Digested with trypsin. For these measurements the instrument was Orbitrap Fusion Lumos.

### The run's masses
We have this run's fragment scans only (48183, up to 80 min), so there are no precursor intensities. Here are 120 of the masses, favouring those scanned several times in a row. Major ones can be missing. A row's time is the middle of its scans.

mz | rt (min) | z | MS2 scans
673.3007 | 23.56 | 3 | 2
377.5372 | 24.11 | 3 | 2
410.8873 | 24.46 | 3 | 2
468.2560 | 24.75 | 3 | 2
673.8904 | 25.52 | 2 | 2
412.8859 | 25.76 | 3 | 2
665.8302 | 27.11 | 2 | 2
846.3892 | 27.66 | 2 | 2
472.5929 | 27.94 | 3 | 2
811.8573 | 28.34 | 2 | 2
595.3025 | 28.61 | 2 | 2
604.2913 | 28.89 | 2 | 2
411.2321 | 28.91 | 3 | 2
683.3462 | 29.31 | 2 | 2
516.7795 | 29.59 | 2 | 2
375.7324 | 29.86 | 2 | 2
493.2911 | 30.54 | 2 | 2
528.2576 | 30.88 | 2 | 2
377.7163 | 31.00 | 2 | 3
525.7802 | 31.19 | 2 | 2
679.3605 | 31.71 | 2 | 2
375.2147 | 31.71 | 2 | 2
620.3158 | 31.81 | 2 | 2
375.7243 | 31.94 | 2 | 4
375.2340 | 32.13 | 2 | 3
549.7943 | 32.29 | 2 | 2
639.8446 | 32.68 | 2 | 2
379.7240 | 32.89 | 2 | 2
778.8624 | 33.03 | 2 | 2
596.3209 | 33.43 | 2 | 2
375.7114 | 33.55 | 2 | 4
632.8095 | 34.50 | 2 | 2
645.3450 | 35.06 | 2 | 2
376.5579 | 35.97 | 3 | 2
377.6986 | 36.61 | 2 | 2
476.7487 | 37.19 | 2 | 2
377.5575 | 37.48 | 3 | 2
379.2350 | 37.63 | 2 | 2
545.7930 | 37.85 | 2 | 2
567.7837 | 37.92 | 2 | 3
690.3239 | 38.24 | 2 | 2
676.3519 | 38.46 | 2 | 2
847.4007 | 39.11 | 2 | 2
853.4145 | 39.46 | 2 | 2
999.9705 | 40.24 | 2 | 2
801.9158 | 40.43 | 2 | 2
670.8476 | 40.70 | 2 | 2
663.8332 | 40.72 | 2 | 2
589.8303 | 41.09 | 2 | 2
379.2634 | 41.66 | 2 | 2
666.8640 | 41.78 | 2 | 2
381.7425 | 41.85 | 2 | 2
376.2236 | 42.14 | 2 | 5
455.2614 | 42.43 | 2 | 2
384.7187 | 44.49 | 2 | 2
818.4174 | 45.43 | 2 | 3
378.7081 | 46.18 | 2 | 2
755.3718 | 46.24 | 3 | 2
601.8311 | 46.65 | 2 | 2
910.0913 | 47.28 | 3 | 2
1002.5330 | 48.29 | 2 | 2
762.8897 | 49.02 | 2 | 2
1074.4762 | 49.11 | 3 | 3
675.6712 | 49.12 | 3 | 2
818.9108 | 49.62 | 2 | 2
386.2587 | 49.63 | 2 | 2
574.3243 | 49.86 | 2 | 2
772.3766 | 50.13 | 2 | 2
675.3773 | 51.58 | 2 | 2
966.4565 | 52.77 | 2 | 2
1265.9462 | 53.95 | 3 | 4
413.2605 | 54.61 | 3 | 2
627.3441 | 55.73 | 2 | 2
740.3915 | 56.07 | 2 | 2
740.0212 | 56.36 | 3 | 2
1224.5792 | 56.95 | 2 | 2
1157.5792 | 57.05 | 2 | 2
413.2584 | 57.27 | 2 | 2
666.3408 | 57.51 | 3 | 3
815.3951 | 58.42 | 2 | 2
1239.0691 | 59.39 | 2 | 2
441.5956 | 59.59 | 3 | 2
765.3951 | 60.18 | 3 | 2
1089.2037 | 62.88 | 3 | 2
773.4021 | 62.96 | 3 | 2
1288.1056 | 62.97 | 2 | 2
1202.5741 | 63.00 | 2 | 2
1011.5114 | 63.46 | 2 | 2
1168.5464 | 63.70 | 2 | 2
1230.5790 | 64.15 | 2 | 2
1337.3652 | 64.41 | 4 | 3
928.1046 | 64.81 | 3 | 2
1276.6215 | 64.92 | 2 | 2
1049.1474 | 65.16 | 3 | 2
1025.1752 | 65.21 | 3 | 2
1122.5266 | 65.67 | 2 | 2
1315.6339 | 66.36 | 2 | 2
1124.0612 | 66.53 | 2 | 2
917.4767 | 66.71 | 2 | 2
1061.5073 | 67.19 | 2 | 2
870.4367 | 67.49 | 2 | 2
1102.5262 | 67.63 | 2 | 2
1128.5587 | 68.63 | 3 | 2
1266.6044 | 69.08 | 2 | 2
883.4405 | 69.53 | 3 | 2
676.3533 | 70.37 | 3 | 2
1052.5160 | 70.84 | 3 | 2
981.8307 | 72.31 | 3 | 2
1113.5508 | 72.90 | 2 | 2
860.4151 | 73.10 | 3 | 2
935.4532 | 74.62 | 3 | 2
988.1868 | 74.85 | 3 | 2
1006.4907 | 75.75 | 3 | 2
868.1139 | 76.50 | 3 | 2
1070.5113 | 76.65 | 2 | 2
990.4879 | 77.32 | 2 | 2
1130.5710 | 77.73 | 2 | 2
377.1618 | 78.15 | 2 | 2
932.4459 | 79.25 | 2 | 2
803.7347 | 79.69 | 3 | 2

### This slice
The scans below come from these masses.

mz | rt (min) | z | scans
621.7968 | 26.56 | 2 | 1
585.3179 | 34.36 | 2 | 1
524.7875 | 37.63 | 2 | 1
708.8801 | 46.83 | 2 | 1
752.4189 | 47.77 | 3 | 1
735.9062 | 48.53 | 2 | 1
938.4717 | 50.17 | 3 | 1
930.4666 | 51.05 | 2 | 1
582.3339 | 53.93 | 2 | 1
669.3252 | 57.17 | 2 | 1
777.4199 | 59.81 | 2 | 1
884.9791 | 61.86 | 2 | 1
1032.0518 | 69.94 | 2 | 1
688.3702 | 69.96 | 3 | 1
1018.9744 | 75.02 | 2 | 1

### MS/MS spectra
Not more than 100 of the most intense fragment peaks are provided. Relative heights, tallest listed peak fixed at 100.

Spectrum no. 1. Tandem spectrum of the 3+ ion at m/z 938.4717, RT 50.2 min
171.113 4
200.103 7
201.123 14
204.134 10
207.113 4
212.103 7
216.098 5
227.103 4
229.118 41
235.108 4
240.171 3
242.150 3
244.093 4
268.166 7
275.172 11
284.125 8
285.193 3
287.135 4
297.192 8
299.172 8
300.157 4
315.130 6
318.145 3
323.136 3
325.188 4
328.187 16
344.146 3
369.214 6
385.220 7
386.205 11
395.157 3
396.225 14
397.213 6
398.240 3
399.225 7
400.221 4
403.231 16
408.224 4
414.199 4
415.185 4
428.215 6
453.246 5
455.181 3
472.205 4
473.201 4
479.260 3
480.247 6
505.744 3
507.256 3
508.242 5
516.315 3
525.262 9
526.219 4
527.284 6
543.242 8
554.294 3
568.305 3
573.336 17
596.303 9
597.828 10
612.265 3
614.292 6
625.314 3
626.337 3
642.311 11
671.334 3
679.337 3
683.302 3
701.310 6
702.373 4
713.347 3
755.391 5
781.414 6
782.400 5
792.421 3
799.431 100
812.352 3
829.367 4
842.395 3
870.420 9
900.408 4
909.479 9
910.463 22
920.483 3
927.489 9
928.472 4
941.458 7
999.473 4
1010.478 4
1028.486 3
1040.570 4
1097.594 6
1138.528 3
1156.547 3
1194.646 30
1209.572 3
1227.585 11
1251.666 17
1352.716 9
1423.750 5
Assigned peaks: no assignments
Plausible peptides: unknown

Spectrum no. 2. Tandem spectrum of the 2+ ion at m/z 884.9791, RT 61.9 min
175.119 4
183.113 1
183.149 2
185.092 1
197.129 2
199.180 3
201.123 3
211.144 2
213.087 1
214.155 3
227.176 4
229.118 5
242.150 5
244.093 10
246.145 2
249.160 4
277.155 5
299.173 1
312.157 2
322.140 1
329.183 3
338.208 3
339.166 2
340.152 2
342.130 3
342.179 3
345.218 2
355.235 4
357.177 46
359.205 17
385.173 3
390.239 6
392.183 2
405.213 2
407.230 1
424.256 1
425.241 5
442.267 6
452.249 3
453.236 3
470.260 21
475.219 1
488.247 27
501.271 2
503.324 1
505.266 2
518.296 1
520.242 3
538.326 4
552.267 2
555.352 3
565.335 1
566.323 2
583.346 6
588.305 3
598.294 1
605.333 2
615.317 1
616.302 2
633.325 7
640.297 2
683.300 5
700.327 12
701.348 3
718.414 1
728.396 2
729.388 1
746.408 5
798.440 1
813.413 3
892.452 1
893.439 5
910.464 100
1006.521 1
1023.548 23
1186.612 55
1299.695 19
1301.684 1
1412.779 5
Assigned peaks: 910.464 y8; 1186.612 y10; 357.177 b3; 488.247 y4; 1023.548 y9; 470.260 b4; 1299.695 y11; 359.205 y3; 700.327 y6; 244.093 int(DQ); 583.346 b5; 442.267 a4; 390.239 int(LIY); 683.300 y6-NH3; 229.118 b2; 893.439 y8-NH3; 277.155 int(IY); 1412.779 y12; 242.150 int(QL); 746.408 b6; 227.176 int(LI); 355.235 int(QLI); 175.119 y1; 249.160 int(IY-CO); 342.179 y3-NH3; 342.130 int(PDE); 199.180 int(LI-CO); 329.183 a3; 453.236 b4-NH3; 813.413 y7; 214.155 int(QL-CO); 201.123 a2; 555.352 a5; 452.249 b4-H2O; 552.267 int(PLPDE); 340.152 b3-NH3; 183.149 int(IP-CO); 339.166 b3-H2O; 211.144 int(IP); 728.396 b6-H2O; 566.323 b5-NH3; 729.388 b6-NH3; 718.414 a6; 565.335 b5-H2O; 892.452 y8-H2O; 503.324 int(LIYI); 1006.521 y9-NH3; 213.087 int(PD); 185.092 int(PS); 518.296 int(QLIY)
Plausible peptides:
* LDQLIYIPLPDEPSR [very strong, 99%]

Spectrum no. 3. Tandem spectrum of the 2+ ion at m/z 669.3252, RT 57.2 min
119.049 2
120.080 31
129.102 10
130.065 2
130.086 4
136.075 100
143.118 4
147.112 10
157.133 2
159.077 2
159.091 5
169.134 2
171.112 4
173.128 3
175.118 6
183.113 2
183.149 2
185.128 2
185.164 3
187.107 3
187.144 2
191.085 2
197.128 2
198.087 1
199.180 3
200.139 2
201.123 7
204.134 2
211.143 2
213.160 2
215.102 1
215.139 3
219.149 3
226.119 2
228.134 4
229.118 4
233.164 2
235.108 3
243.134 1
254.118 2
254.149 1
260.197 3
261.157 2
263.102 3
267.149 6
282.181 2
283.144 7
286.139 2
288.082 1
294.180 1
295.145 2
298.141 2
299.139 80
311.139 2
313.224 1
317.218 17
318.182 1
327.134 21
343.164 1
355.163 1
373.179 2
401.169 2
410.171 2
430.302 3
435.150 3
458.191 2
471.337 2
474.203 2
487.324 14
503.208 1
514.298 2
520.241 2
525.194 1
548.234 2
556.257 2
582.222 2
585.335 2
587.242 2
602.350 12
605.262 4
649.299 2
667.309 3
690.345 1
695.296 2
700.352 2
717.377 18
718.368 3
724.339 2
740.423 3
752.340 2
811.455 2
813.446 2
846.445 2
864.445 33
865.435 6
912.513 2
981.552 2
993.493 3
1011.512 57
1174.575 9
Assigned peaks: 136.075 immonium Y; 299.139 a2; 1011.512 y9; 864.445 y8; 120.080 immonium F; 327.134 b2; 717.377 y7; 317.218 y3; 487.324 y5; 602.350 y6; 129.102 y1-H2O; 147.112 y1; 1174.575 y10; 283.144 int(YF-CO); 267.149 int(FF-CO); 130.086 y1-NH3; 171.112 int(GL); 143.118 int(GL-CO); 228.134 int(GLG); 260.197 y2; 435.150 int(FDDG); 263.102 int(FD); 430.302 y4; 235.108 int(FD-CO); 295.145 int(FF); 286.139 int(DGL); 311.139 int(YF); 401.169 int(DDGL); 410.171 int(FFD); 700.352 y7-NH3; 474.203 b3; 525.194 int(FFDD); 288.082 int(DDG)
Plausible peptides:
* YYFFDDGLGLK [very strong, 99%]

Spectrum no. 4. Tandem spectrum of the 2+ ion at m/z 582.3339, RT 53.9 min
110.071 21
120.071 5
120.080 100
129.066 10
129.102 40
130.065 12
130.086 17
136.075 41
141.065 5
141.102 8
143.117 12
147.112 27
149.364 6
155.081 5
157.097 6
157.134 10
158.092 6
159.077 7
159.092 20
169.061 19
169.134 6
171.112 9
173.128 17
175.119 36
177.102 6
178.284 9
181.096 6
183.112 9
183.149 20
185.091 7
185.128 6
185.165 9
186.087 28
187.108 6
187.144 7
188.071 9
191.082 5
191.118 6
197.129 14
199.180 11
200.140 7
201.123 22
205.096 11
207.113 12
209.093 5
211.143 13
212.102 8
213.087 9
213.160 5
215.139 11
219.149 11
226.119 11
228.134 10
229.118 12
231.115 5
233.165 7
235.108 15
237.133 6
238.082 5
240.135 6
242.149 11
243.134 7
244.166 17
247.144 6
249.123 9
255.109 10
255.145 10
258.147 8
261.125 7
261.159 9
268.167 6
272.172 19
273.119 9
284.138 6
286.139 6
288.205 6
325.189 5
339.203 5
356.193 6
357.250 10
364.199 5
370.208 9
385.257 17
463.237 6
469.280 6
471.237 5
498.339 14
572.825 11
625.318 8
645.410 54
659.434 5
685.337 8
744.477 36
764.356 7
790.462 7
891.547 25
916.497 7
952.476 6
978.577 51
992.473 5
Assigned peaks: 120.080 immonium F; 645.410 y5; 978.577 y8; 744.477 y6; 175.119 y1; 186.087 b2; 891.547 y7; 272.172 y2; 169.061 b2-NH3; 385.257 y3; 498.339 y4; 255.109 b3-H2O; 255.145 y2-NH3; 273.119 b3; 158.092 a2
Plausible peptides:
* GQSFVFILPR [very strong, 99%]

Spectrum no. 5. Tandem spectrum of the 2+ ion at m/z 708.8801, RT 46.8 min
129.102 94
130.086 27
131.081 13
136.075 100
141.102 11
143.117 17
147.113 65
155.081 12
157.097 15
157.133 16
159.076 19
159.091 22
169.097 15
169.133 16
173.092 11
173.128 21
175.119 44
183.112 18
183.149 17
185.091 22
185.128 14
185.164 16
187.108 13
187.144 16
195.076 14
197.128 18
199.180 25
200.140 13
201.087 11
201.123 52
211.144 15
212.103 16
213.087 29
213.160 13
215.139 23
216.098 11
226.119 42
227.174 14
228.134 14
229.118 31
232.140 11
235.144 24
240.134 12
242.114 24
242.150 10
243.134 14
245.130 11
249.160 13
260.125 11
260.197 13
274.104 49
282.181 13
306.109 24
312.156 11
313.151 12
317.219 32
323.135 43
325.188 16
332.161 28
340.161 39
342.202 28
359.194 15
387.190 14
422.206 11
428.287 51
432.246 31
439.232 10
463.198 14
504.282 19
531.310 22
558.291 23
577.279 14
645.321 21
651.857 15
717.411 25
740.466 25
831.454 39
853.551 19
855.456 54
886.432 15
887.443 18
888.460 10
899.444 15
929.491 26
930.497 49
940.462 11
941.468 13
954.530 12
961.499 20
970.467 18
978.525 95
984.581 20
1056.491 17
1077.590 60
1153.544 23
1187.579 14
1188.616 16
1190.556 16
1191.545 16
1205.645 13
Assigned peaks: 978.525 y9; 129.102 y1-H2O; 147.113 y1; 1077.590 y10; 323.135 b3-NH3; 340.161 b3; 831.454 y8; 317.219 y3; 432.246 y4; 130.086 y1-NH3; 717.411 y7; 531.310 y5; 961.499 y9-NH3; 212.103 b2; 1188.616 y11-NH3; 325.188 int(PQV); 886.432 b8; 651.857 y12++; 195.076 b2-NH3; 1205.645 y11; 260.197 y2; 422.206 b4-NH3; 439.232 b4
Plausible peptides:
* NPQVFNSVVDGLK [very strong, 99%]

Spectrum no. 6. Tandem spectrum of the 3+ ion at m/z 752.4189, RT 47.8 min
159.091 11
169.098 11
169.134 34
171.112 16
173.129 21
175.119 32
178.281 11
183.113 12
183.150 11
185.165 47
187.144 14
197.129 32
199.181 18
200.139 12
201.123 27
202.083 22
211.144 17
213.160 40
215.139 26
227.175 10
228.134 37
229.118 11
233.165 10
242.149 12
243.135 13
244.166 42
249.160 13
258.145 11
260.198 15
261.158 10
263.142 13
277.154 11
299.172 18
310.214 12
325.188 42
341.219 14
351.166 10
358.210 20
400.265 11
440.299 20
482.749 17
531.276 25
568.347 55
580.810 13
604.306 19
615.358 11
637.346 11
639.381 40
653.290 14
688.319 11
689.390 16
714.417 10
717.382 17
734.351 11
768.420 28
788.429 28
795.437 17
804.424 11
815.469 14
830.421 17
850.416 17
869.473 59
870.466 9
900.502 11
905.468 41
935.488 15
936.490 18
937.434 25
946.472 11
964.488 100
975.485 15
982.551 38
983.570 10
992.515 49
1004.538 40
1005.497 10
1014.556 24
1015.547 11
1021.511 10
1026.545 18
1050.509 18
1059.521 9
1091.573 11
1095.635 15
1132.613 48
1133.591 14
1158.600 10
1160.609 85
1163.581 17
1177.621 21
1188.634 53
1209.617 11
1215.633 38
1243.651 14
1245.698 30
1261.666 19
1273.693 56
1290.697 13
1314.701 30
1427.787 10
Assigned peaks: 1160.609 b10; 869.473 y8; 1273.693 b11; 568.347 y5; 244.166 y2; 325.188 b6-NH3++; 639.381 y6; 982.551 y9; 768.420 y7; 440.299 b4; 358.210 y3; 795.437 b7; 1095.635 y10; 935.488 y17-NH3++; 637.346 b11++
Plausible peptides:
* LRVAPEEHPMLLTEAPLNPK [strong, 90%]

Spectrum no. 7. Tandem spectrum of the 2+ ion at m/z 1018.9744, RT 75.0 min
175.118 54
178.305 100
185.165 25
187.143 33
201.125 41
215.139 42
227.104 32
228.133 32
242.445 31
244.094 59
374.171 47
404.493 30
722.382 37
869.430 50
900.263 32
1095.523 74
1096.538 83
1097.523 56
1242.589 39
Assigned peaks: no assignments
Plausible peptides: no confident match

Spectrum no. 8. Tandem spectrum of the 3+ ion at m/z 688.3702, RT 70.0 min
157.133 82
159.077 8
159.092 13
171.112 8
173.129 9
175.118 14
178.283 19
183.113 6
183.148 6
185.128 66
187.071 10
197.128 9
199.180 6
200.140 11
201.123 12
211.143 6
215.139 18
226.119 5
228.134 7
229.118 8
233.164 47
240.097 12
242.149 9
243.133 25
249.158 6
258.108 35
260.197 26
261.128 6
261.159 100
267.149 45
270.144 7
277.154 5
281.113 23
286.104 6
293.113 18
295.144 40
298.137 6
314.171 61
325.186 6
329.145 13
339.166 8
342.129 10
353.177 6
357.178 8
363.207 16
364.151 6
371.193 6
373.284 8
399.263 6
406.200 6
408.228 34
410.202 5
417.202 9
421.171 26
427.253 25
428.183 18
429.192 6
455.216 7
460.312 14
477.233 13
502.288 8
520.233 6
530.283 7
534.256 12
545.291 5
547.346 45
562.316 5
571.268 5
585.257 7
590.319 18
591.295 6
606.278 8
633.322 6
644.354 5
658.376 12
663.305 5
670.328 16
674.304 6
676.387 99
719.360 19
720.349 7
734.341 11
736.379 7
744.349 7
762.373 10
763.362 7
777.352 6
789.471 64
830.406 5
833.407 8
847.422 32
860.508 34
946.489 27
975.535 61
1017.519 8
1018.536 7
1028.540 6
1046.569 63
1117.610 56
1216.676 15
Assigned peaks: 676.387 y6; 157.133 a2; 185.128 b2; 789.471 y7; 1046.569 y10; 314.171 b3; 975.535 y9; 1117.610 y11; 547.346 y5; 258.108 int(EQ); 860.508 y8; 847.422 b7; 946.489 b8; 260.197 y2; 421.171 int(YEQ); 427.253 b4; 243.133 int(IE); 719.360 b6; 590.319 b5; 215.139 int(IE-CO); 293.113 int(YE); 1216.676 y12; 460.312 y4; 329.145 int(AADA); 658.376 y6-H2O; 534.256 int(IYEQ); 201.123 int(SL); 240.097 int(EQ-H2O); 200.140 int(QV-CO); 187.071 int(AD); 173.129 int(SL-CO); 242.149 int(VAA); 1017.519 b9; 339.166 int(EQV-H2O); 171.112 int(VA); 373.284 y3; 159.077 int(AD-CO); 357.178 int(EQV); 228.134 int(QV); 406.200 int(EIY); 249.158 int(IY-CO); 399.263 a4; 371.193 int(ADAI); 183.113 int(SL-H2O); 277.154 int(IY)
Plausible peptides:
* AIEIYEQVAADAIESSLLK [very strong, 99%]

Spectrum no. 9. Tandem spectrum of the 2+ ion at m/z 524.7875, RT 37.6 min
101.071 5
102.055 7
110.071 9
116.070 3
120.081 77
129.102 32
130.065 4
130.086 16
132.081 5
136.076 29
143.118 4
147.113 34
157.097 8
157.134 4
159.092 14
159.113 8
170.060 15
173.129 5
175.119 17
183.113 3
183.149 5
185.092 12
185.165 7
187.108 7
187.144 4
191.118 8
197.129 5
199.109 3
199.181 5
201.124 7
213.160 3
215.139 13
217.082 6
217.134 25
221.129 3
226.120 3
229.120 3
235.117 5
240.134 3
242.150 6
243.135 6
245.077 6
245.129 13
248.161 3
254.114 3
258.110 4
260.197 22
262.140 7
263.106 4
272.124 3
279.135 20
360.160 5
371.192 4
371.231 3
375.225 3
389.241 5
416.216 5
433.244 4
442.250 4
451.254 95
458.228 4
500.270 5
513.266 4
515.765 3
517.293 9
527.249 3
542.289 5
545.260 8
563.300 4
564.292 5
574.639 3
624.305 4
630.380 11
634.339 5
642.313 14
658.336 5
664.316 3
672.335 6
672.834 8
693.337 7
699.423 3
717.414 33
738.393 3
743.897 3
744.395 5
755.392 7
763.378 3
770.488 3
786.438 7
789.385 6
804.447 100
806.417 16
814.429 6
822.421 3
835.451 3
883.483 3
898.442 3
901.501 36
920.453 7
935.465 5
Assigned peaks: 804.447 y7; 451.254 y8++; 120.081 immonium F; 901.501 y8; 147.113 y1; 717.414 y6; 129.102 y1-H2O; 217.134 a2; 260.197 y2; 130.086 y1-NH3; 642.313 int(PSSLQE); 245.129 b2; 215.139 int(EI-CO); 185.092 int(PS); 630.380 y5; 517.293 y4; 157.097 int(PS-CO); 201.124 int(SL); 786.438 y7-H2O; 102.055 immonium E; 243.135 int(EI); 789.385 b7; 242.150 int(LQ); 500.270 y4-NH3; 173.129 int(SL-CO); 416.216 int(SSLQ); 101.071 immonium Q; 389.241 y3; 442.250 y8-H2O++; 258.110 int(QE); 513.266 int(PSSLQ); 371.192 int(LQE); 458.228 int(SLQE); 371.231 y3-H2O; 254.114 int(PSS-H2O); 883.483 y8-H2O; 183.113 int(SL-H2O); 272.124 int(PSS)
Plausible peptides:
* FPSSLQEIK [very strong, 99%]

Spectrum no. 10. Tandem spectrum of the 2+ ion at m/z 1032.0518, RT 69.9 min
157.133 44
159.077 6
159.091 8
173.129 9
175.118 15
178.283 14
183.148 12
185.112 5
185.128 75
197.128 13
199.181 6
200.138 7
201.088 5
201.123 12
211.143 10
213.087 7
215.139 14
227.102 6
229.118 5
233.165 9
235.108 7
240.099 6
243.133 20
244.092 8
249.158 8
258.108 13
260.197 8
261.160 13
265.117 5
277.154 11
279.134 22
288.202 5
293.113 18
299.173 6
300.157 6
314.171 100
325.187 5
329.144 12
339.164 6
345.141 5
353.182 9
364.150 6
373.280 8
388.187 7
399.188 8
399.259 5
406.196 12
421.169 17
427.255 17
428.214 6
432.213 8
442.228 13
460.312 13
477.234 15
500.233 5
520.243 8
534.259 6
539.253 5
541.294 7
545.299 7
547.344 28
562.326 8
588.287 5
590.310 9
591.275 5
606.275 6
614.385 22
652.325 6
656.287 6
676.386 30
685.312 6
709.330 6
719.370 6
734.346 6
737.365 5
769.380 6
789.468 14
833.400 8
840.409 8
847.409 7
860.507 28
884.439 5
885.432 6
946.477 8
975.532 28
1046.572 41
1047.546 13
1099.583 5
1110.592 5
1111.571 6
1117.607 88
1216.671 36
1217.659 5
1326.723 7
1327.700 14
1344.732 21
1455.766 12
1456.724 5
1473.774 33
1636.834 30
Same neutral mass as scan 8, at another charge and at about the same time. The peaks in common include scan 8's y5, y6, y7, y8, y9, y10, y11 and y12.
Assigned peaks: 314.171 b3; 1117.607 y11; 185.128 b2; 157.133 a2; 1046.572 y10; 1216.671 y12; 1473.774 y14; 676.386 y6; 1636.834 y15; 975.532 y9; 860.507 y8; 547.344 y5; 1344.732 y13; 243.133 int(IE); 293.113 int(YE); 427.255 b4; 421.169 int(YEQ); 215.139 int(IE-CO); 789.468 y7; 1327.700 y13-NH3; 258.108 int(EQ); 460.312 y4; 1455.766 y14-H2O; 329.144 int(AADA); 201.123 int(SL); 406.196 int(EIY); 277.154 int(IY); 173.129 int(SL-CO); 373.280 y3; 260.197 y2; 946.477 b8; 249.158 int(IY-CO); 388.187 int(EIY-H2O); 847.409 b7; 1326.723 y13-H2O; 428.214 int(EQVA); 299.173 int(QVA); 240.099 int(EQ-H2O); 300.157 int(DAI); 399.259 a4; 265.117 int(YE-CO)
Plausible peptides:
* AIEIYEQVAADAIESSLLK [very strong, 99%]

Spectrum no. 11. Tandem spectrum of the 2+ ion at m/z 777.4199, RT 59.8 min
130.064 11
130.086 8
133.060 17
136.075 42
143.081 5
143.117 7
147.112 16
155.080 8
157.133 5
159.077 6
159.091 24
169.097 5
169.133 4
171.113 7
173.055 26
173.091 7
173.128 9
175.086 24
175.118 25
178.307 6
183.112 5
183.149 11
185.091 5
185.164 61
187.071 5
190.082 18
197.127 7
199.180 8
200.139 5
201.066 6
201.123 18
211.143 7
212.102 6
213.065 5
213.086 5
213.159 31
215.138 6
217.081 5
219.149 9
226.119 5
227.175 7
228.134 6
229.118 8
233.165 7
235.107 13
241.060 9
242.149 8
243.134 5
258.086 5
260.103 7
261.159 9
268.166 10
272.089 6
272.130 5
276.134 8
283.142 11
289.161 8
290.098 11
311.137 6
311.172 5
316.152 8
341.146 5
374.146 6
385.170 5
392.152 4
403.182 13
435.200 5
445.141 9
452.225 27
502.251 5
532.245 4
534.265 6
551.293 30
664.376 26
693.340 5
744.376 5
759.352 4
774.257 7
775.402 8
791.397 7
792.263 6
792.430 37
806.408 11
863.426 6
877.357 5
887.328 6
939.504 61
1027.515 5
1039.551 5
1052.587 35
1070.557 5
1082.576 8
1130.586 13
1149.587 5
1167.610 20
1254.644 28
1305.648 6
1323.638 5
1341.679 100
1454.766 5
Assigned peaks: no assignments
Plausible peptides: no confident match

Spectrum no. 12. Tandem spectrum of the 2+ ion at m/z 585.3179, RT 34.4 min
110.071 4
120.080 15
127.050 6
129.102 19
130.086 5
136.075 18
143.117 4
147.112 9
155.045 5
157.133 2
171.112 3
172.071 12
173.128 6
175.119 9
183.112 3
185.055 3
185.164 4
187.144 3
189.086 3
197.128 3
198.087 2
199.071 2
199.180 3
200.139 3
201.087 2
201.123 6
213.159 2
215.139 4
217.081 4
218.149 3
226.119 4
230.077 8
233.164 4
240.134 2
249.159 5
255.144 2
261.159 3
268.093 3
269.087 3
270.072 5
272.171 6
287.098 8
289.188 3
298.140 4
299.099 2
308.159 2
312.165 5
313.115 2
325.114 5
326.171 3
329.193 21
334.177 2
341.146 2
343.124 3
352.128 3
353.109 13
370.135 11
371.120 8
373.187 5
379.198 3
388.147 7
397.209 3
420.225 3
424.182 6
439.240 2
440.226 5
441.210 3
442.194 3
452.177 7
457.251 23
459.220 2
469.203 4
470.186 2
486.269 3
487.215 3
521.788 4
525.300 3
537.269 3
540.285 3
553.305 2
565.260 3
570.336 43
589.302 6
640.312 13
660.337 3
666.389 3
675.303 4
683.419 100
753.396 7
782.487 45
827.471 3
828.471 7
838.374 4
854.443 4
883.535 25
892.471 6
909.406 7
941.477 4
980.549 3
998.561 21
Assigned peaks: 683.419 y6; 782.487 y7; 570.336 y5; 883.535 y8; 457.251 y4; 329.193 y3; 998.561 y9; 172.071 b2; 370.135 b4-H2O; 175.119 y1; 371.120 b4-NH3; 287.098 b3; 230.077 int(NN[Deamidated]); 388.147 b4; 173.128 int(TV-CO); 272.171 y2; 201.123 int(TV); 270.072 b3-NH3; 155.045 b2-NH3; 312.165 y3-NH3; 440.226 y4-NH3; 217.081 int(N[Deamidated]T); 469.203 b5-H2O; 185.164 int(VL-CO); 183.112 int(TV-H2O); 666.389 y6-NH3; 269.087 b3-H2O; 980.549 y9-H2O; 487.215 b5; 189.086 int(N[Deamidated]T-CO); 553.305 y5-NH3; 213.159 int(VL); 470.186 b5-NH3; 255.144 y2-NH3; 439.240 y4-H2O; 199.071 int(N[Deamidated]T-H2O); 459.220 a5
Plausible peptides:
* GNN[Deamidated]TVLLQGPR [very strong, 99%]

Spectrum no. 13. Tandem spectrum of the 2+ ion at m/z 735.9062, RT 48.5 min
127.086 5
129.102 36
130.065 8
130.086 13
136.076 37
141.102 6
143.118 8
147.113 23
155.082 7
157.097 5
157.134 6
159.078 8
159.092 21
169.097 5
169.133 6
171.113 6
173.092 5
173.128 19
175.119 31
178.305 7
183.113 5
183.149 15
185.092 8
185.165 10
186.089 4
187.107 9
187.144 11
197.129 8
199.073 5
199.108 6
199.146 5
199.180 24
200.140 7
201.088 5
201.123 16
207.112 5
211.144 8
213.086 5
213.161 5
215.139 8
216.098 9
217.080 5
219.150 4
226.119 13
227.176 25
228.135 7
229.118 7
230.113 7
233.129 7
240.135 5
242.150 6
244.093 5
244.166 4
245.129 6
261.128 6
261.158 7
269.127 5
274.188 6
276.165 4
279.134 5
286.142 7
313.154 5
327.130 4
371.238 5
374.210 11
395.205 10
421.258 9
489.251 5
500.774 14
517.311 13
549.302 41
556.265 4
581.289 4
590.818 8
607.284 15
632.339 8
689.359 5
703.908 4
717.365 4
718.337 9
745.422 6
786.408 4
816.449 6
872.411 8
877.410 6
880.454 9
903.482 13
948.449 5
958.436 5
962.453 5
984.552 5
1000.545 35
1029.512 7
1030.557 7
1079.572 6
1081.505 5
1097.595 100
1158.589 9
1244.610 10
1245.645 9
Assigned peaks: 1097.595 y10; 549.302 y10++; 1000.545 y9; 175.119 y1; 227.176 b2; 199.180 a2; 500.774 y9++; 517.311 y4; 903.482 y8; 374.210 b3; 1244.610 y11; 632.339 y5; 816.449 y7; 1079.572 y10-H2O; 745.422 y6; 371.238 y3-H2O; 276.165 y2; 581.289 int(PPSALD); 703.908 prec-CH4SO++
Plausible peptides:
* IIM[Oxidation]PPSALDQLTR [very strong, 99%]

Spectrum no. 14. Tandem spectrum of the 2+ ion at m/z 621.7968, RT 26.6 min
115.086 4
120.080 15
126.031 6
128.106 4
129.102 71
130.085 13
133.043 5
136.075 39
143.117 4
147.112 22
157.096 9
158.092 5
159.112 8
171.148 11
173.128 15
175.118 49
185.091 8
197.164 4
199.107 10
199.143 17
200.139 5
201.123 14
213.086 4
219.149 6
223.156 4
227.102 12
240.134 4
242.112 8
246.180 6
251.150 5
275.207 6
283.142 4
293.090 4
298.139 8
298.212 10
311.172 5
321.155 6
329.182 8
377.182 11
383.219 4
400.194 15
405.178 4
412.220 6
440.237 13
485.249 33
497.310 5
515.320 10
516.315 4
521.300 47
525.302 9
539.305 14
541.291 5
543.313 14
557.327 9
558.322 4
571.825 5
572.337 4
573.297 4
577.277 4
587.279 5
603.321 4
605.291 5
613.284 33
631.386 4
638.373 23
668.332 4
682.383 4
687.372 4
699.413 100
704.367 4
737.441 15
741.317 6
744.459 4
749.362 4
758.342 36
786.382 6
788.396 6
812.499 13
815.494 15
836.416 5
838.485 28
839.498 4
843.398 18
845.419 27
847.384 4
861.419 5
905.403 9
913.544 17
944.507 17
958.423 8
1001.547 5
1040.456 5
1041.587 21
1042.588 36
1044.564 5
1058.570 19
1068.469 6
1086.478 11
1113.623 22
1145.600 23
Assigned peaks: 175.118 y1; 136.075 immonium Y; 758.342 b7; 485.249 y3; 613.284 prec-NH3++; 843.398 y7; 120.080 immonium F; 400.194 b3; 1086.478 y9; 905.403 b8; 958.423 y8; 741.317 b7-NH3; 321.155 y2-NH3; 1068.469 b9; 786.382 y6; 158.092 y1-NH3
Plausible peptides:
* RQDGSVDFYR [very strong, 99%]

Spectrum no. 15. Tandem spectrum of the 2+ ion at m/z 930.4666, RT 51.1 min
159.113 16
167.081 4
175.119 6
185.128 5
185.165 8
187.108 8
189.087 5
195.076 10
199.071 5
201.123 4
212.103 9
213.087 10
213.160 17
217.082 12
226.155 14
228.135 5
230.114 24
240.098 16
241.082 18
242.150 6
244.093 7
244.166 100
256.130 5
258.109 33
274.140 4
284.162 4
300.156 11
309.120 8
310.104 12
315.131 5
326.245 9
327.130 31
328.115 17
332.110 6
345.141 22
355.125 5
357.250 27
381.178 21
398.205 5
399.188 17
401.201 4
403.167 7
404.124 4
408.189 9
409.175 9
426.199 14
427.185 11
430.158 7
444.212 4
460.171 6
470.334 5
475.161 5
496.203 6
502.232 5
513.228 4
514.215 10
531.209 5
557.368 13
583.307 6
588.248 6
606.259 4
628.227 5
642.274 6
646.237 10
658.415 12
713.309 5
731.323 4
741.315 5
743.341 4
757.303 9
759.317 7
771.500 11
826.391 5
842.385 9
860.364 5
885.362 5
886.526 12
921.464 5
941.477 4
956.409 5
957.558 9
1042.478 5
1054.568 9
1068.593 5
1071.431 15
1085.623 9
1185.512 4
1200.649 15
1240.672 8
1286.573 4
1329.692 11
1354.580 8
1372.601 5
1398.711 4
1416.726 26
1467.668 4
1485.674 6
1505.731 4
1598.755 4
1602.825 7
Assigned peaks: no assignments
Plausible peptides: unidentified

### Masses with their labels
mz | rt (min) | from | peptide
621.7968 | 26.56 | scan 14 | RQDGSVDFYR
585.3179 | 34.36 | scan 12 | GNN[Deamidated]TVLLQGPR
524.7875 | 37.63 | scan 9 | FPSSLQEIK
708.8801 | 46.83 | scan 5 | NPQVFNSVVDGLK
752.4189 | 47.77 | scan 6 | LRVAPEEHPMLLTEAPLNPK
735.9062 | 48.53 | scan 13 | IIM[Oxidation]PPSALDQLTR
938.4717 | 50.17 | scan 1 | not assigned
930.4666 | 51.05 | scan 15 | not assigned
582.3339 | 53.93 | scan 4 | GQSFVFILPR
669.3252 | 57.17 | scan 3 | YYFFDDGLGLK
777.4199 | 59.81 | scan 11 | not assigned
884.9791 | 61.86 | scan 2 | LDQLIYIPLPDEPSR
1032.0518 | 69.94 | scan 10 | AIEIYEQVAADAIESSLLK
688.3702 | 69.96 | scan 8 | AIEIYEQVAADAIESSLLK
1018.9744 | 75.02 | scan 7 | not assigned